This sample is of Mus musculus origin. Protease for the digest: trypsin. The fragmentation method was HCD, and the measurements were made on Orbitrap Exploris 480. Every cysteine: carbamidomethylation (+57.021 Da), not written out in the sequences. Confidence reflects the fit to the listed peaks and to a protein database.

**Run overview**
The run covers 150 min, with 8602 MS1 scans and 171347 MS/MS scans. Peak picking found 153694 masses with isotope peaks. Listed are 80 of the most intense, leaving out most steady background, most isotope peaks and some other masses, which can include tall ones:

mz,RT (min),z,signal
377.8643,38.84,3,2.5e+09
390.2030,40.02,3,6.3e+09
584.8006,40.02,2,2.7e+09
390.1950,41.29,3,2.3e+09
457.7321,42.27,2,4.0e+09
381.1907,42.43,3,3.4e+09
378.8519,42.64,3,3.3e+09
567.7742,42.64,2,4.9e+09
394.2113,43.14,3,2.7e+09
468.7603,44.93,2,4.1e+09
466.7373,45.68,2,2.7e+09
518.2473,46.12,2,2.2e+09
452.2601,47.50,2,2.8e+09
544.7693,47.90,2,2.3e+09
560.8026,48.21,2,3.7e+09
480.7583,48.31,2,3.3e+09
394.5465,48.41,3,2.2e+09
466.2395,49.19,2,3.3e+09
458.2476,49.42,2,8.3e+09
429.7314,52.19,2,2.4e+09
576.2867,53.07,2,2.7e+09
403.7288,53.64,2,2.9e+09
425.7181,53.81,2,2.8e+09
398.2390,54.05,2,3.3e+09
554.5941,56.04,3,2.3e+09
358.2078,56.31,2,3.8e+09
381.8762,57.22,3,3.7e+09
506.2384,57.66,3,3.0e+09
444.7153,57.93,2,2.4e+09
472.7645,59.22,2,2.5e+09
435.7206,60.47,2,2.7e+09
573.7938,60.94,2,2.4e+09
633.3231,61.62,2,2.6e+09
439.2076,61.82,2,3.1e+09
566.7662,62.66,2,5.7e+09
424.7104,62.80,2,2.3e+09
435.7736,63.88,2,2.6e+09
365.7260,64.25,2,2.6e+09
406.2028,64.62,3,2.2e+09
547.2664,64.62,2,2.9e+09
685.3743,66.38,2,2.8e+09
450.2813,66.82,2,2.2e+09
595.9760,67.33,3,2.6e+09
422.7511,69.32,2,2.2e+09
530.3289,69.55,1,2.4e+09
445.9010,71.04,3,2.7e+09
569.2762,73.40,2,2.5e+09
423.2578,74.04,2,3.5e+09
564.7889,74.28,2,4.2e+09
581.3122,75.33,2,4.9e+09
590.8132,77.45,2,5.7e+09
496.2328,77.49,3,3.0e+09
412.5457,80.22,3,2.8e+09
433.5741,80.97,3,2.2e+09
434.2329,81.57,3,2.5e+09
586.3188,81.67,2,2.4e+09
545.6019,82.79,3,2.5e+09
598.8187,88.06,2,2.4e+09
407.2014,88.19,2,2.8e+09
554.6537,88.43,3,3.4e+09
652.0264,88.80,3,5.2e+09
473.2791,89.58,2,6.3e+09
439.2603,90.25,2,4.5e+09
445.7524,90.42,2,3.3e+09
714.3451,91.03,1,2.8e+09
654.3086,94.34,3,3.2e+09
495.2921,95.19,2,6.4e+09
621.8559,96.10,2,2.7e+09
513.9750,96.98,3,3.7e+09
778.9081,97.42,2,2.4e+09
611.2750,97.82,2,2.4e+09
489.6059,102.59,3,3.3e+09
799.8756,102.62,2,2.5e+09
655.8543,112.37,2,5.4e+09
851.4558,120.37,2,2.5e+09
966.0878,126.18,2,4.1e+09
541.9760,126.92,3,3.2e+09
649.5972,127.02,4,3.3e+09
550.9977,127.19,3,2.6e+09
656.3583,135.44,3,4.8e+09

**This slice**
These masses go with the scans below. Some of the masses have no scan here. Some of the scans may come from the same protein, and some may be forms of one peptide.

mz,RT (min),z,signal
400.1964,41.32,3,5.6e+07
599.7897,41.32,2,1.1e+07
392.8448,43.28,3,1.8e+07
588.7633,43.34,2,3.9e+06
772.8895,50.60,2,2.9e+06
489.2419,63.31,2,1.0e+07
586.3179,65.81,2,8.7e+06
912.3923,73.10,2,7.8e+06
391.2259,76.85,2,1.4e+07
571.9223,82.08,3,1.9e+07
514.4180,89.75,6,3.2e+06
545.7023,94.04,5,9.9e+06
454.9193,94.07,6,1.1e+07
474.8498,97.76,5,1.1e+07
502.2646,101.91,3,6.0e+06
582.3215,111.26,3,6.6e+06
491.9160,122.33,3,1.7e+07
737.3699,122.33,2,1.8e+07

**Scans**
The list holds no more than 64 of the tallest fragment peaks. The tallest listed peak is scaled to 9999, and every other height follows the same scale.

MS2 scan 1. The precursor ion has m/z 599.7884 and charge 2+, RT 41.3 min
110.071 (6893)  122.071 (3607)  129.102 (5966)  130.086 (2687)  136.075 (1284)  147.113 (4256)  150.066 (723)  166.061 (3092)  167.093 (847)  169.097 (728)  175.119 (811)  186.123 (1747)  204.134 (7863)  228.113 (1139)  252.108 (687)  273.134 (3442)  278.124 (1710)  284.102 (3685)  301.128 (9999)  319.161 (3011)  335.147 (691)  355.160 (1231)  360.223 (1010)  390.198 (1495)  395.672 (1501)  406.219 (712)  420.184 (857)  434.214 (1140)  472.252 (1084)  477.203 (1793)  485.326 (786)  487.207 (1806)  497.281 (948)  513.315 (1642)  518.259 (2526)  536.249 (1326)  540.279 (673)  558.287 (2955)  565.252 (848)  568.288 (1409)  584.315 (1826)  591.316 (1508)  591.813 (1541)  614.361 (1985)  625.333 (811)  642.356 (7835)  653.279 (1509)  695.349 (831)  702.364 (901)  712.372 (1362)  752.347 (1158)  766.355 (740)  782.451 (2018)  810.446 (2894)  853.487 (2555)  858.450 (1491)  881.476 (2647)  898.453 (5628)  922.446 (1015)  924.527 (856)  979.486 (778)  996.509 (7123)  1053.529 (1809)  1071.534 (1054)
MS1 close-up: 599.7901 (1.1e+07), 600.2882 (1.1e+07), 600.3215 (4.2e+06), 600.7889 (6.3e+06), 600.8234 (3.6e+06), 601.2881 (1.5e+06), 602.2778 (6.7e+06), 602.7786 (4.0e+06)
Ion assignments: y1 = 147.113; y3 = 360.223; y4 = 497.281; y5 = 584.315; y6 = 712.372; y7 = 898.453; y8++ = 518.259; b2 = 301.128; b3 = 487.207; b6++ = 420.184; b7++ = 477.203; y1-H2O = 129.102; y1-NH3 = 130.086; y6-NH3 = 695.349; a2 = 273.134; immonium H = 110.071; immonium Y = 136.075
Assignment: YHWQSHNVK - very high, 99%
From: Unconventional myosin-Ie (Myo1e, E9Q634)

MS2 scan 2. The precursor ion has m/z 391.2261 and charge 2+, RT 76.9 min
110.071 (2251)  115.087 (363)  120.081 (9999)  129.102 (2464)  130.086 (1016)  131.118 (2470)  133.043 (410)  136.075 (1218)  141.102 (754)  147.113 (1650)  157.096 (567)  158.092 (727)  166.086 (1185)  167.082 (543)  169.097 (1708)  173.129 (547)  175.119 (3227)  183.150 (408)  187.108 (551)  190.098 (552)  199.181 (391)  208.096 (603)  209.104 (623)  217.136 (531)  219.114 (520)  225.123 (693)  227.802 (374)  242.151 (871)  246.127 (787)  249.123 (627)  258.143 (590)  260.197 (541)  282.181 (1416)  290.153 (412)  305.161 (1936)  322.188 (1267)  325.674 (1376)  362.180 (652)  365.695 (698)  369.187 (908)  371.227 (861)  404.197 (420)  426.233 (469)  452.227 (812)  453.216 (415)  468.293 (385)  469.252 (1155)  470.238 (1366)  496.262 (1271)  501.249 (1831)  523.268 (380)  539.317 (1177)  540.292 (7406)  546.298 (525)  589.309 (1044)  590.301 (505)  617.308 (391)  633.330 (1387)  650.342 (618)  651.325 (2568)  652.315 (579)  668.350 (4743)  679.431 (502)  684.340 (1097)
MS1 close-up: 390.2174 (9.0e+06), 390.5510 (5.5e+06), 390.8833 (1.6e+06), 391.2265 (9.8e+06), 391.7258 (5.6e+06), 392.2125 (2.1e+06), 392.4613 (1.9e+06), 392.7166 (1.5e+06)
Ion assignments: y1 = 147.113; y5 = 539.317; y6 = 668.350; y1-H2O = 129.102; y1-NH3 = 130.086; y6-H2O = 650.342; y6-NH3 = 651.325; y6-H2O++ = 325.674; b2-H2O = 225.123
Assignment: LEPPTPK - high, 85%
From: PDZ domain-containing protein 8 (Pdzd8, B9EJ80)

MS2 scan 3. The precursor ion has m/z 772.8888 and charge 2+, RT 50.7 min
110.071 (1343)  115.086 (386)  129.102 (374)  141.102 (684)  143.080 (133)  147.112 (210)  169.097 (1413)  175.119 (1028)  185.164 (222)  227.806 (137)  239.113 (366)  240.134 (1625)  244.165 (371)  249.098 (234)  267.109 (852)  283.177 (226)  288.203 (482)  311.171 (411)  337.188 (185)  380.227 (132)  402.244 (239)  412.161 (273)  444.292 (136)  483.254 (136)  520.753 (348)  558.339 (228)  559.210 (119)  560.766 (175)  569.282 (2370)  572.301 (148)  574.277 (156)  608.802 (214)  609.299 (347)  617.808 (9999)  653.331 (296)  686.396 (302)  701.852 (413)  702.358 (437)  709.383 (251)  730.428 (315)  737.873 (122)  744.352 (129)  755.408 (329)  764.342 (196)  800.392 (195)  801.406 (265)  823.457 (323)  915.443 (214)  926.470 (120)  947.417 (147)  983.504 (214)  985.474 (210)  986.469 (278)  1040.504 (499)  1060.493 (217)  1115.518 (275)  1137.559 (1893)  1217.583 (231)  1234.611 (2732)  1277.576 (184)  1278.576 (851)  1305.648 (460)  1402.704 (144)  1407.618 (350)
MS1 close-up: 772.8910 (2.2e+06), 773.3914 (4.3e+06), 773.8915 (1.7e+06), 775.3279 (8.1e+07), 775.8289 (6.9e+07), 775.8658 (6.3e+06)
Ion assignments: y1 = 175.119; y2 = 288.203; y4 = 444.292; y5 = 558.339; y6 = 686.396; y7 = 823.457; y9 = 1040.504; y9++ = 520.753; y10 = 1137.559; y10++ = 569.282; y11 = 1234.611; y11++ = 617.808; y12 = 1305.648; y12++ = 653.331; y13 = 1402.704; y13++ = 701.852; b2 = 143.080; b3 = 240.134; b4 = 311.171; y10-NH3++ = 560.766; y11-NH3 = 1217.583; y11-NH3++ = 609.299; a2 = 115.086; a4 = 283.177; internal-AP-CO = 141.102; internal-AP = 169.097; internal-APAP = 337.188; immonium H = 110.071; y13++ isotope = 702.358
Assignment: AAPAPPGCHQNGVIR - very high, 99%
From: Unconventional myosin-Ie (Myo1e, E9Q634)

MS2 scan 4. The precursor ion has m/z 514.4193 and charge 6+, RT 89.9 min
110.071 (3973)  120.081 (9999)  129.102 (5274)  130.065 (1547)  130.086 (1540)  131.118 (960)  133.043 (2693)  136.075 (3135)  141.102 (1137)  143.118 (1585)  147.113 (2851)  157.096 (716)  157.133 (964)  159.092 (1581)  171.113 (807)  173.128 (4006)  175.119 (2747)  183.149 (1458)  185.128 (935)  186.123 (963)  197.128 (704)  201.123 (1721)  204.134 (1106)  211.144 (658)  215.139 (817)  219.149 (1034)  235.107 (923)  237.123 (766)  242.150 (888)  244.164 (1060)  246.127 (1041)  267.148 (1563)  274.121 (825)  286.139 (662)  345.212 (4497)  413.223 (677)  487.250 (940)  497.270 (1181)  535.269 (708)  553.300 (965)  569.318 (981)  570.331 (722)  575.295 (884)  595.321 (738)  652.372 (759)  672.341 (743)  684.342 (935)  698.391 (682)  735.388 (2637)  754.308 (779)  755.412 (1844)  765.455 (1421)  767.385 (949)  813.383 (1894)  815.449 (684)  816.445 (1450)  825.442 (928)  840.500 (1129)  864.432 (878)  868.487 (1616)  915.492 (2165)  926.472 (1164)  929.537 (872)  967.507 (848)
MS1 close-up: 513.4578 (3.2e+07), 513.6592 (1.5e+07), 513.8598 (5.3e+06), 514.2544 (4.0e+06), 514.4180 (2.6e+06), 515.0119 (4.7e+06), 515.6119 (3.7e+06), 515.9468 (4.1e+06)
Ion assignments: y1 = 147.113; y2 = 204.134; y5 = 575.295; y7 = 825.442; y7++ = 413.223; b2 = 242.150; y1-H2O = 129.102; y1-NH3 = 130.086; y2-H2O = 186.123; y12-NH3++ = 684.342; immonium H = 110.071; immonium F = 120.081; immonium Y = 136.075; immonium W = 159.092
Assignment: LQMQIGSHEHFNSWNQGFIIHHYAGK picked at isotope +2 - low, 55%
From: Unconventional myosin-Ie (Myo1e, E9Q634), if the peptide is right

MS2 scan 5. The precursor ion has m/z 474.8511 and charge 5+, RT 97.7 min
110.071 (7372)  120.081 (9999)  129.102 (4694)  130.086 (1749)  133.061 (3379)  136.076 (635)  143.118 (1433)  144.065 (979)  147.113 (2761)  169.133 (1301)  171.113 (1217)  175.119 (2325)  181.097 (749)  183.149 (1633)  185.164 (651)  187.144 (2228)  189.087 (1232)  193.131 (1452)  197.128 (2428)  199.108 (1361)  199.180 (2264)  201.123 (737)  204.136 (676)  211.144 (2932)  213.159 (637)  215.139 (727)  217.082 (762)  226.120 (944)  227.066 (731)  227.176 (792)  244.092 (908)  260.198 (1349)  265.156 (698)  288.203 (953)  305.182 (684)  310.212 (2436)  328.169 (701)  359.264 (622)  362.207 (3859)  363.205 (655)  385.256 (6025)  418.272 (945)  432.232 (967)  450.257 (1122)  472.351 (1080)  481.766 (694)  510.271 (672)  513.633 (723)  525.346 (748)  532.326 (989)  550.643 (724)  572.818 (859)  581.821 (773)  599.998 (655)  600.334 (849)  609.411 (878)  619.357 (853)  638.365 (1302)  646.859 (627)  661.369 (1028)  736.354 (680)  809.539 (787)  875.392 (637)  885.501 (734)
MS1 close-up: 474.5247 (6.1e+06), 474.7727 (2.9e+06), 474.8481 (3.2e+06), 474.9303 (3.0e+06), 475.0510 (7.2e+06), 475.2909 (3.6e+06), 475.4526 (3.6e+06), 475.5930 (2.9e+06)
Ion assignments: y1 = 147.113; y2 = 260.198; y3 = 359.264; y4 = 472.351; y5 = 609.411; y14+++ = 513.633; y16+++ = 599.998; b2 = 244.092; y1-H2O = 129.102; y1-NH3 = 130.086; b2-NH3 = 227.066; immonium H = 110.071; y16+++ isotope = 600.334
Assignment: DQDTLMQHGIHDGLTVHLVIK - high, 90%
From: Ubiquilin-2 (Ubqln2, Q9QZM0)

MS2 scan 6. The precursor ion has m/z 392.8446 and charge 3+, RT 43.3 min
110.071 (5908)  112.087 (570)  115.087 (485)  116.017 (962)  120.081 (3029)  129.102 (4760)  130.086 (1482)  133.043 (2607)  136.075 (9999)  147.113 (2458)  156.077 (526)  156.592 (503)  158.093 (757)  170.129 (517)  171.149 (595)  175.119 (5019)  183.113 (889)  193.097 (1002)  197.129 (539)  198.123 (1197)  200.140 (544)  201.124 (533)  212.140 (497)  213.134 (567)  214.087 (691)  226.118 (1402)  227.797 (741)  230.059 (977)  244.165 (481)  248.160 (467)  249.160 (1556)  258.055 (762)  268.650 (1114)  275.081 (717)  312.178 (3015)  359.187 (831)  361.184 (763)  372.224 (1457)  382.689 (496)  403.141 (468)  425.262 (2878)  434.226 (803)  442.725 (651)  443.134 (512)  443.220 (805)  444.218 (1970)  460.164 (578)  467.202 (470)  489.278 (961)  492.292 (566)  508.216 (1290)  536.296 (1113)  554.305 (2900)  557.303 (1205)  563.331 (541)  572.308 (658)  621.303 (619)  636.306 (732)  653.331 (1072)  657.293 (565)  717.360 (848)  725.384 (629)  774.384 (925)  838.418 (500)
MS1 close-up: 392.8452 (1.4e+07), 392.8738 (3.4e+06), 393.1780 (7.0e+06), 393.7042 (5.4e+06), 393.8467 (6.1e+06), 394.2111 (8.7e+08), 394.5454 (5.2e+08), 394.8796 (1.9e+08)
Ion assignments: y1 = 175.119; y2 = 312.178; y2++ = 156.592; y3 = 425.262; y3++ = 213.134; y4 = 554.305; y5 = 717.360; y5++ = 359.187; y6 = 774.384; b2 = 275.081; b3 = 403.141; b4 = 460.164; y1-NH3 = 158.093; y4-H2O = 536.296; y4-H2O++ = 268.650; y7-H2O++ = 442.725; y7-NH3++ = 443.220; b2-NH3 = 258.055; b4-NH3 = 443.134; a1 = 133.043; immonium H = 110.071; immonium R-NH3 = 112.087; immonium Y = 136.075
Assignment: CNQGYELHR - very high, 99%
From: EGF-containing fibulin-like extracellular matrix protein 2 (Efemp2, Q9WVJ9)

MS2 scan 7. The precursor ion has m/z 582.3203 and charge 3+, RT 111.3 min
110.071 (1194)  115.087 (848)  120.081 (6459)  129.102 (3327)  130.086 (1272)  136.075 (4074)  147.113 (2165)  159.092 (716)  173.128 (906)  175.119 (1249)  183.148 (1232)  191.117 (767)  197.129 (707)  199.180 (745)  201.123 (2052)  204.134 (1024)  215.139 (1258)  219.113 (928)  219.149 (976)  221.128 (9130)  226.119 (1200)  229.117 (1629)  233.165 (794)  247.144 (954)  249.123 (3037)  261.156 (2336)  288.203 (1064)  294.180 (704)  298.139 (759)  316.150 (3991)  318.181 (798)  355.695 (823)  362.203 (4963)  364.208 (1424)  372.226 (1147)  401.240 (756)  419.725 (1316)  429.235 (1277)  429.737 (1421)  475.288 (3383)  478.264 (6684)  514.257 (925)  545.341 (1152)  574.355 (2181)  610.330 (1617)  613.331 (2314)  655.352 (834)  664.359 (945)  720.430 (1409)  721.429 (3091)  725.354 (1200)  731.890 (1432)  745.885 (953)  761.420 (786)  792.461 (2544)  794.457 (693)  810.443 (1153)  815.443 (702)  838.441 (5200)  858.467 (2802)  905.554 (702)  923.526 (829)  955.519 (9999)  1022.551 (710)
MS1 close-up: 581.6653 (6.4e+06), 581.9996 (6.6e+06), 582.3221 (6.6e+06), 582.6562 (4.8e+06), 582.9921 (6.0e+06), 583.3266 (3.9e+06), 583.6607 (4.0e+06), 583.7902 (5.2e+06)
Ion assignments: y1 = 175.119; y2 = 288.203; y4 = 545.341; y6 = 761.420; y7 = 858.467; y7++ = 429.737; y8 = 955.519; y8++ = 478.264; b2 = 249.123; b3 = 362.203; a2 = 221.128; internal-ISD-H2O = 298.139; internal-ISD = 316.150; internal-ISDL = 429.235; immonium F = 120.081
Assignment: TFISDLLPPTDKELR - very high, 99%
From: HEAT repeat-containing protein 3 (Heatr3, Q8BQM4)

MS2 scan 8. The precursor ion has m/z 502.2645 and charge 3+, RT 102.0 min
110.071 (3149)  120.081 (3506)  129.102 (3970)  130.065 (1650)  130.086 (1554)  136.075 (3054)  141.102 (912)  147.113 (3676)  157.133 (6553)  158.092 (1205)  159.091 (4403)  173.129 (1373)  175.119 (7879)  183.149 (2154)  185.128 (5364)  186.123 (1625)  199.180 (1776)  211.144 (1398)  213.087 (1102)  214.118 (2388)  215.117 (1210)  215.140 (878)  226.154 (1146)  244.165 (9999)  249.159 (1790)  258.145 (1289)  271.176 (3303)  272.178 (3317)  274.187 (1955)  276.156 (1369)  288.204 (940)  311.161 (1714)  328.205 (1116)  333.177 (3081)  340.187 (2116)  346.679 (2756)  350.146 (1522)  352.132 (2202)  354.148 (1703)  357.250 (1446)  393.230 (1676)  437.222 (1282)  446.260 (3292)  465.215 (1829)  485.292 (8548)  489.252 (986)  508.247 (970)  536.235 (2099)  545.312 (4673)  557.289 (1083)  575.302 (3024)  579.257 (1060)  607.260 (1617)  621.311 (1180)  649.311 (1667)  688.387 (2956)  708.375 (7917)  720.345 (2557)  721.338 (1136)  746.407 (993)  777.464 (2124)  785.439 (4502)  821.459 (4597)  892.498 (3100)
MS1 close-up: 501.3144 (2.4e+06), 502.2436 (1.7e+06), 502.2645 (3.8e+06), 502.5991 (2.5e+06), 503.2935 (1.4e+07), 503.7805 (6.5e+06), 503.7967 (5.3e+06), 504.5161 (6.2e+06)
Ion assignments: y1 = 147.113; y2 = 276.156; y3 = 333.177; y4 = 446.260; y5 = 575.302; y6 = 688.387; y7 = 785.439; b5 = 607.260; b6 = 720.345; y1-H2O = 129.102; y1-NH3 = 130.086; y2-H2O = 258.145; y4-NH3++ = 215.117; y5-H2O = 557.289; y12-H2O++ = 708.375; a2 = 141.102; internal-PLE = 340.187; internal-PDH = 350.146; internal-PDHWL = 649.311; immonium H = 110.071; immonium W = 159.091
Assignment: APDHWLPLEIGEK - very high, 99%
From: Lipoyl amidotransferase LIPT1, mitochondrial (Lipt1, Q8VCM4)

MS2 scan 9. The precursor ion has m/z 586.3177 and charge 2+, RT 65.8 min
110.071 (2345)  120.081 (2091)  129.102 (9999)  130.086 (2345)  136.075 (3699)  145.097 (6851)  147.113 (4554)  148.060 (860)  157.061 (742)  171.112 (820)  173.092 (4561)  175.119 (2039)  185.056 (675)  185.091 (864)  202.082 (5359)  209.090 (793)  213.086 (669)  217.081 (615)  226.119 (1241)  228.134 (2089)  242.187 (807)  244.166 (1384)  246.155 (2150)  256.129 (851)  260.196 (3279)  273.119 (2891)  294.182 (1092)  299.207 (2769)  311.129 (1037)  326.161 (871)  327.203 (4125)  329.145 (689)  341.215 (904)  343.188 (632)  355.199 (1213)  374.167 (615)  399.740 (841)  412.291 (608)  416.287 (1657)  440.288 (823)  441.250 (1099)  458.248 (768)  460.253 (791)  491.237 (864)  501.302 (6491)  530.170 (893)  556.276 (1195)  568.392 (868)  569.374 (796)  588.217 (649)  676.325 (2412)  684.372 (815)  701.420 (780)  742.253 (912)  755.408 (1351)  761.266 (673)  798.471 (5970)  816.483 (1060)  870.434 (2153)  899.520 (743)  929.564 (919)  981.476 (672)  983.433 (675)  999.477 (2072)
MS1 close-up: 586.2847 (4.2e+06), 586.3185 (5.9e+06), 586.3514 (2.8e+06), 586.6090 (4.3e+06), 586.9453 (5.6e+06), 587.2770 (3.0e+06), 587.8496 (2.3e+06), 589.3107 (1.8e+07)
Ion assignments: y1 = 147.113; y5 = 501.302; y7 = 701.420; y8 = 798.471; y8++ = 399.740; y9 = 899.520; b2 = 202.082; b3 = 273.119; b4 = 374.167; y1-H2O = 129.102; y1-NH3 = 130.086; y3-H2O = 299.207; b2-NH3 = 185.056; internal-PSA = 256.129; internal-PSAV = 355.199
Assignment: SNATPSIPSAVK - very high, 99%
From: Lipoyl amidotransferase LIPT1, mitochondrial (Lipt1, Q8VCM4)

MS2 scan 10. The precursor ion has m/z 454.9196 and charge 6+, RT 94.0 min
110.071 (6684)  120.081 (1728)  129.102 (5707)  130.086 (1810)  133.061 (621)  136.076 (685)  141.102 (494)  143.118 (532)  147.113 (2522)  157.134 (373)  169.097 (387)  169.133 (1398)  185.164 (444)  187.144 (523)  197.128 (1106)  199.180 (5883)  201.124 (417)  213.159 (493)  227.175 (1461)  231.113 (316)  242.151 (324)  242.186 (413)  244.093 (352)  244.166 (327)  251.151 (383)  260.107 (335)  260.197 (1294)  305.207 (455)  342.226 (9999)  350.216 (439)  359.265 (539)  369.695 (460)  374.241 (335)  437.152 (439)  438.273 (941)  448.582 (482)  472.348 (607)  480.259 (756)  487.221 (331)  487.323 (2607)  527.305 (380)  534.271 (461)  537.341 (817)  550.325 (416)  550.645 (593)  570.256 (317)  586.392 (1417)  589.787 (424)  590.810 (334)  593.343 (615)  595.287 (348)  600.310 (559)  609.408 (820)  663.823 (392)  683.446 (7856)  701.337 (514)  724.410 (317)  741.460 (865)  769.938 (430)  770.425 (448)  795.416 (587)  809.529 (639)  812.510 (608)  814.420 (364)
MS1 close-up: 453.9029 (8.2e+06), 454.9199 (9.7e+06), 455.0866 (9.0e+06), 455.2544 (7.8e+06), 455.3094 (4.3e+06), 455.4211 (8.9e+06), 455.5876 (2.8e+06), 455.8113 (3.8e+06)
Relative to scan 5, the neutral mass is about 354.25 Da heavier. Shared peaks include that scan's y1, y2, y3, y4 and y5.
Ion assignments: y1 = 147.113; y2 = 260.197; y3 = 359.265; y4 = 472.348; y5 = 609.408; y5++ = 305.207; y7 = 809.529; y14++ = 769.938; b2 = 227.175; y1-H2O = 129.102; y1-NH3 = 130.086; y2-H2O = 242.186; b3-H2O++ = 169.133; a2 = 199.180; internal-VHL = 350.216; immonium H = 110.071
Assignment: ILKDQDTLMQHGIHDGLTVHLVIK - high, 90%
From: Ubiquilin-2 (Ubqln2, Q9QZM0)

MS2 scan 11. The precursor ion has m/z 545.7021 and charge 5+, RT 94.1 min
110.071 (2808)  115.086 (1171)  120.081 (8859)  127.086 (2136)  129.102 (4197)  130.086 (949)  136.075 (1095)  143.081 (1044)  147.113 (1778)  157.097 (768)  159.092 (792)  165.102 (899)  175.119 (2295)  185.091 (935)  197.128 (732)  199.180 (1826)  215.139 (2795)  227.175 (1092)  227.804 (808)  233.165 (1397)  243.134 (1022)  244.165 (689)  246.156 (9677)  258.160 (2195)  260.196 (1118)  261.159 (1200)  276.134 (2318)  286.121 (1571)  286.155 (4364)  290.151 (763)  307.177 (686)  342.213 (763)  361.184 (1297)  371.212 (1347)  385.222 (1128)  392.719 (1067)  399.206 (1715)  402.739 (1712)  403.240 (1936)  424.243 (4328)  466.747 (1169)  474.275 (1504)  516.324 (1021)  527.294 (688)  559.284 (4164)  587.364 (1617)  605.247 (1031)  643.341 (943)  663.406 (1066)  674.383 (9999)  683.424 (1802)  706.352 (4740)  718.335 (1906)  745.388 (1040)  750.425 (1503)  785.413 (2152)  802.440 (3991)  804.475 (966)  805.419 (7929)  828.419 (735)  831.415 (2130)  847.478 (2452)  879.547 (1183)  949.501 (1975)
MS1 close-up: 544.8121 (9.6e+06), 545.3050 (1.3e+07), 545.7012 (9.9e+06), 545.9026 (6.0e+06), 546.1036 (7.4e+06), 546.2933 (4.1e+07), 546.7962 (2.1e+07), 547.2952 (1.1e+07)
Same neutral mass as scan 10, in a different charge state and at about the same time. Recurring here: that scan's b2, y1 and y2.
Ion assignments: y1 = 147.113; y2 = 260.196; b2 = 227.175; y1-H2O = 129.102; y1-NH3 = 130.086; b7-NH3++ = 399.206; b17-H2O++ = 949.501; a2 = 199.180; immonium H = 110.071
Assignment: ILKDQDTLMQHGIHDGLTVHLVIK - low, 60%
From: Ubiquilin-2 (Ubqln2, Q9QZM0), if the peptide is right

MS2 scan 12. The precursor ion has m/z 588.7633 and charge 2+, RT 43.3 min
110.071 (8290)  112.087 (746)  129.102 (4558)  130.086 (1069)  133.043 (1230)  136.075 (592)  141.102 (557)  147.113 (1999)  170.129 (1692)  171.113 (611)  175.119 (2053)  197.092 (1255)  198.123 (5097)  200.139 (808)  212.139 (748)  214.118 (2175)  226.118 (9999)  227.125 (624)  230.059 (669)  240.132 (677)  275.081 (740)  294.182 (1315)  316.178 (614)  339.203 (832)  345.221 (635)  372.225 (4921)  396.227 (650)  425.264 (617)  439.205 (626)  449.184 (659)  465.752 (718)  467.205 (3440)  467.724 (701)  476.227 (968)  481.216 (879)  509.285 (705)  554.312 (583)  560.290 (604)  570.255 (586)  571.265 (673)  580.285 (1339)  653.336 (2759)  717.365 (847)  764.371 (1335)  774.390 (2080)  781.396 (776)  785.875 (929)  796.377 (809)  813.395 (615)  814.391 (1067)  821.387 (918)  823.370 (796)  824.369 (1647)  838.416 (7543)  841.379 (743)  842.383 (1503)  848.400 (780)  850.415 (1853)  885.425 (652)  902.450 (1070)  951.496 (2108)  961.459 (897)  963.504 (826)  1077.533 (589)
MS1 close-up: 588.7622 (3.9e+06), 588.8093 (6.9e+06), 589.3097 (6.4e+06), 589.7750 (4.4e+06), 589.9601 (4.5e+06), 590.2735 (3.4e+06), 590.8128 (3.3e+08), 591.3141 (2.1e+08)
Same neutral mass as scan 6, at another charge and at about the same time. Recurring here: that scan's b2, y1, y3, y5 and y6.
Ion assignments: y1 = 175.119; y3 = 425.264; y5 = 717.365; y6 = 774.390; y7 = 902.450; b2 = 275.081; y7-NH3 = 885.425; a1 = 133.043; immonium H = 110.071; immonium R-NH3 = 112.087; immonium Y = 136.075
Assignment: CNQGYELHR - very high, 99%
From: EGF-containing fibulin-like extracellular matrix protein 2 (Efemp2, Q9WVJ9)

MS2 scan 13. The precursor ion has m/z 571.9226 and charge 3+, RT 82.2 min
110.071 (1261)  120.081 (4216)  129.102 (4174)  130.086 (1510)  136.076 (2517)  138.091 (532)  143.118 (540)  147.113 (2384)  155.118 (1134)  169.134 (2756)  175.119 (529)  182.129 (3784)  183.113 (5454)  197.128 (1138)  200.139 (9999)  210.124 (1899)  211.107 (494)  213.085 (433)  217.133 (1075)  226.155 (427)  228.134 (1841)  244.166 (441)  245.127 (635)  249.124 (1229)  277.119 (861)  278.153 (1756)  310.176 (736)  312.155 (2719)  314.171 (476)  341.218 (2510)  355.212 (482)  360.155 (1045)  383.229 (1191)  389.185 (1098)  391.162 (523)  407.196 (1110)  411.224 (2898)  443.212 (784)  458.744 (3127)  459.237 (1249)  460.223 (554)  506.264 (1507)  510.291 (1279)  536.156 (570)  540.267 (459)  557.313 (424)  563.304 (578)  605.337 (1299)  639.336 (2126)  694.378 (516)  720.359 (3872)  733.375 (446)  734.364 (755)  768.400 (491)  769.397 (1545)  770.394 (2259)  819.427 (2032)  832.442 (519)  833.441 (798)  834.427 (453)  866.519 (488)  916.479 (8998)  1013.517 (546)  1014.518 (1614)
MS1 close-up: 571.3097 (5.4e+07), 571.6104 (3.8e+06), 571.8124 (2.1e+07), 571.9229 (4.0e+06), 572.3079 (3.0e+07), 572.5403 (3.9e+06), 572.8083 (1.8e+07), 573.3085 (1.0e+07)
Ion assignments: nothing assigned
Assignment: unknown

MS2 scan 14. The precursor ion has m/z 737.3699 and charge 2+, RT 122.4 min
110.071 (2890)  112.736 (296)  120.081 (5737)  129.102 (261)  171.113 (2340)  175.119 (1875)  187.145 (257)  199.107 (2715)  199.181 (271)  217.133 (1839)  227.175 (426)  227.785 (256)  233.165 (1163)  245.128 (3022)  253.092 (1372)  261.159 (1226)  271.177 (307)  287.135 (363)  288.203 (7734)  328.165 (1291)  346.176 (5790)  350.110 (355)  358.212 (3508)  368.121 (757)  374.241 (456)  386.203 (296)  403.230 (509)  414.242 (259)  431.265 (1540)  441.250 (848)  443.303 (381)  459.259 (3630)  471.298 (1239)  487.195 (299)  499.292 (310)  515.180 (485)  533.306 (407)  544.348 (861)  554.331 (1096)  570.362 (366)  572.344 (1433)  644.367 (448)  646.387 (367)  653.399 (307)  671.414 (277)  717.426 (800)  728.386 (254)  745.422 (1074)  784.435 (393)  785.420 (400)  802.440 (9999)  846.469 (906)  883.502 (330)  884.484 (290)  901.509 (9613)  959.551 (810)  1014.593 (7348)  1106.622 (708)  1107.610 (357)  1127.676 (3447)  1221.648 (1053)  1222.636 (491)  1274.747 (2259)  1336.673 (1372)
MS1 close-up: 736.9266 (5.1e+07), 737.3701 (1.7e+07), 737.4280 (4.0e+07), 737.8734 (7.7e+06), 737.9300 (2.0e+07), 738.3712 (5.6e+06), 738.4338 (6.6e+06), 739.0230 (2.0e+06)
Ion assignments: y1 = 175.119; y2 = 288.203; y5 = 533.306; y6 = 646.387; y7 = 717.426; y8 = 846.469; y9 = 959.551; y10 = 1106.622; y11 = 1221.648; y12 = 1336.673; b2 = 253.092; b3 = 368.121; y2-NH3 = 271.177; b3-H2O = 350.110; immonium H = 110.071; immonium F = 120.081
Assignment: HDDFLEAISSALR - very high, 99%
From: HEAT repeat-containing protein 3 (Heatr3, Q8BQM4)
Probably mixed in: TPFLLVGTQIDLR/2 at m/z 736.93, with b2 = 199.107; b3 = 346.176; y3 = 403.230; b4 = 459.259; b5 = 572.344; b6 = 671.414; y6 = 745.422; y7 = 802.440; y8 = 901.509; y9 = 1014.593; y10 = 1127.676; y11 = 1274.747

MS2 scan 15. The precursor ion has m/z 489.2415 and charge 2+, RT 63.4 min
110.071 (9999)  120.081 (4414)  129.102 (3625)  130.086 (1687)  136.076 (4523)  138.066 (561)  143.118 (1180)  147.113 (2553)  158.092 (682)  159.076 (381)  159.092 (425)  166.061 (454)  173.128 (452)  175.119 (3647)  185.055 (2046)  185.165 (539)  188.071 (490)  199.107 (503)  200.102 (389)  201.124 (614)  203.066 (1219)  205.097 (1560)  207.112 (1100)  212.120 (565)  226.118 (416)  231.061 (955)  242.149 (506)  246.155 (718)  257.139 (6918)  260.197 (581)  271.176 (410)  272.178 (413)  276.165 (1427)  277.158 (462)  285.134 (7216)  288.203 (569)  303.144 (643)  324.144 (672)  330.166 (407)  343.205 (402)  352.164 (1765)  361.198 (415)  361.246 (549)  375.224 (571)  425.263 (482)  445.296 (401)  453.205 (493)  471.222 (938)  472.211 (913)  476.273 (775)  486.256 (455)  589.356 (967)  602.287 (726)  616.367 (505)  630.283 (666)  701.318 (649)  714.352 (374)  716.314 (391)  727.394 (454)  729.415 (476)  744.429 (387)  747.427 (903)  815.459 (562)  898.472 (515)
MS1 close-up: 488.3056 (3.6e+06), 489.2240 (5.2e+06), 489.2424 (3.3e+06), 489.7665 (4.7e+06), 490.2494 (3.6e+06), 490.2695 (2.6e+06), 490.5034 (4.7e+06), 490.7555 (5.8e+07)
Ion assignments: y1 = 147.113; y2 = 260.197; y3 = 361.246; y4 = 476.273; y5 = 589.356; y7 = 747.427; b2 = 231.061; y1-H2O = 129.102; y1-NH3 = 130.086; y7-H2O = 729.415; a2 = 203.066
Assignment: DDGTLDTLK - high, 90%
From: HEAT repeat-containing protein 3 (Heatr3, Q8BQM4)

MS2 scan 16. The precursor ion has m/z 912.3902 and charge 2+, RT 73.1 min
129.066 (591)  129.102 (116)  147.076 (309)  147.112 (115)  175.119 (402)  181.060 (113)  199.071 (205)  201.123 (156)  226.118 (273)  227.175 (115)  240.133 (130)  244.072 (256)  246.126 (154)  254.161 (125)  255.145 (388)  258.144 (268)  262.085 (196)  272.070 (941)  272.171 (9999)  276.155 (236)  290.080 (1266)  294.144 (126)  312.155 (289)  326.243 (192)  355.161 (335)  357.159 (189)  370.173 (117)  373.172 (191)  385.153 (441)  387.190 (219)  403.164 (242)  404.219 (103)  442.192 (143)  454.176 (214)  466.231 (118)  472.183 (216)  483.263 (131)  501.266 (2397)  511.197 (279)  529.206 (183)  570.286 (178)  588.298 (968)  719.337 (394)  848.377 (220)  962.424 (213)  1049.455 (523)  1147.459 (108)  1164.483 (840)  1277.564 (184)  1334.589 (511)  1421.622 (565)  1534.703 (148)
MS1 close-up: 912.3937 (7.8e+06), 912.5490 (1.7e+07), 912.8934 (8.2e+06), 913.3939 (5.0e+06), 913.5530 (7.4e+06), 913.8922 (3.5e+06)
Ion assignments: y1 = 147.112; y2 = 276.155; y4 = 501.266; y5 = 588.298; y6 = 719.337; y7 = 848.377; y8 = 962.424; y9 = 1049.455; y10 = 1164.483; y11 = 1277.564; y12 = 1334.589; y13 = 1421.622; y14 = 1534.703; b2 = 290.080; b3 = 403.164; y1-H2O = 129.102; y2-H2O = 258.144; y3-NH3 = 387.190; y5-H2O = 570.286; y10-NH3 = 1147.459; b2-H2O = 272.070; b3-H2O = 385.153; b4-H2O = 472.183; b5-H2O = 529.206; a2 = 262.085; internal-LS = 201.123; internal-PQ = 226.118; internal-PQE = 355.161; internal-SGLD = 373.172; internal-SPQE = 442.192
Assignment: ECLSGLDSNEMSPQEK - very high, 99%
From: HEAT repeat-containing protein 3 (Heatr3, Q8BQM4)

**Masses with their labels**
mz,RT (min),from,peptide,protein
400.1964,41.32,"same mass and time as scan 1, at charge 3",YHWQSHNVK,Myo1e
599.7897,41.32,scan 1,YHWQSHNVK,Myo1e
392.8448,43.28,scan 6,CNQGYELHR,Efemp2
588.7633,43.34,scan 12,CNQGYELHR,Efemp2
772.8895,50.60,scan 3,AAPAPPGCHQNGVIR,Myo1e
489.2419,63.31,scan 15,DDGTLDTLK,Heatr3
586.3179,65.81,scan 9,SNATPSIPSAVK,Lipt1
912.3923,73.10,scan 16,ECLSGLDSNEMSPQEK,Heatr3
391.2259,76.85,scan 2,LEPPTPK,Pdzd8
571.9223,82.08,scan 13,unlabelled,-
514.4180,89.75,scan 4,LQMQIGSHEHFNSWNQGFIIHHYAGK picked at isotope +2 (uncertain),"Myo1e, if the peptide is right"
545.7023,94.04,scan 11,ILKDQDTLMQHGIHDGLTVHLVIK (uncertain),"Ubqln2, if the peptide is right"
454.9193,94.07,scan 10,ILKDQDTLMQHGIHDGLTVHLVIK,Ubqln2
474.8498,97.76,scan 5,DQDTLMQHGIHDGLTVHLVIK,Ubqln2
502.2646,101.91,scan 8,APDHWLPLEIGEK,Lipt1
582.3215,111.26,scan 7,TFISDLLPPTDKELR,Heatr3
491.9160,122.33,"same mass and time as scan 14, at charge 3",HDDFLEAISSALR,Heatr3
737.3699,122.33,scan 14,HDDFLEAISSALR,Heatr3

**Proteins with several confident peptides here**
- Scans 1 and 3: 2 peptides of Unconventional myosin-Ie (Myo1e, E9Q634). These scans cover residues 9-17 and 953-967 of its 1107 residues. Scan 4 may belong here too.
- Scans 5 and 10: 2 peptides of Ubiquilin-2 (Ubqln2, Q9QZM0). These scans cover residues 80-103 of its 638 residues. Scan 11 may belong here too.
- Scans 7, 14, 15 and 16: 4 peptides of HEAT repeat-containing protein 3 (Heatr3, Q8BQM4). These scans cover residues 133-148, 339-353, 507-519 and 572-580 of its 679 residues.
- Scans 8 and 9: 2 peptides of Lipoyl amidotransferase LIPT1, mitochondrial (Lipt1, Q8VCM4). These scans cover residues 202-213 and 314-326 of its 373 residues.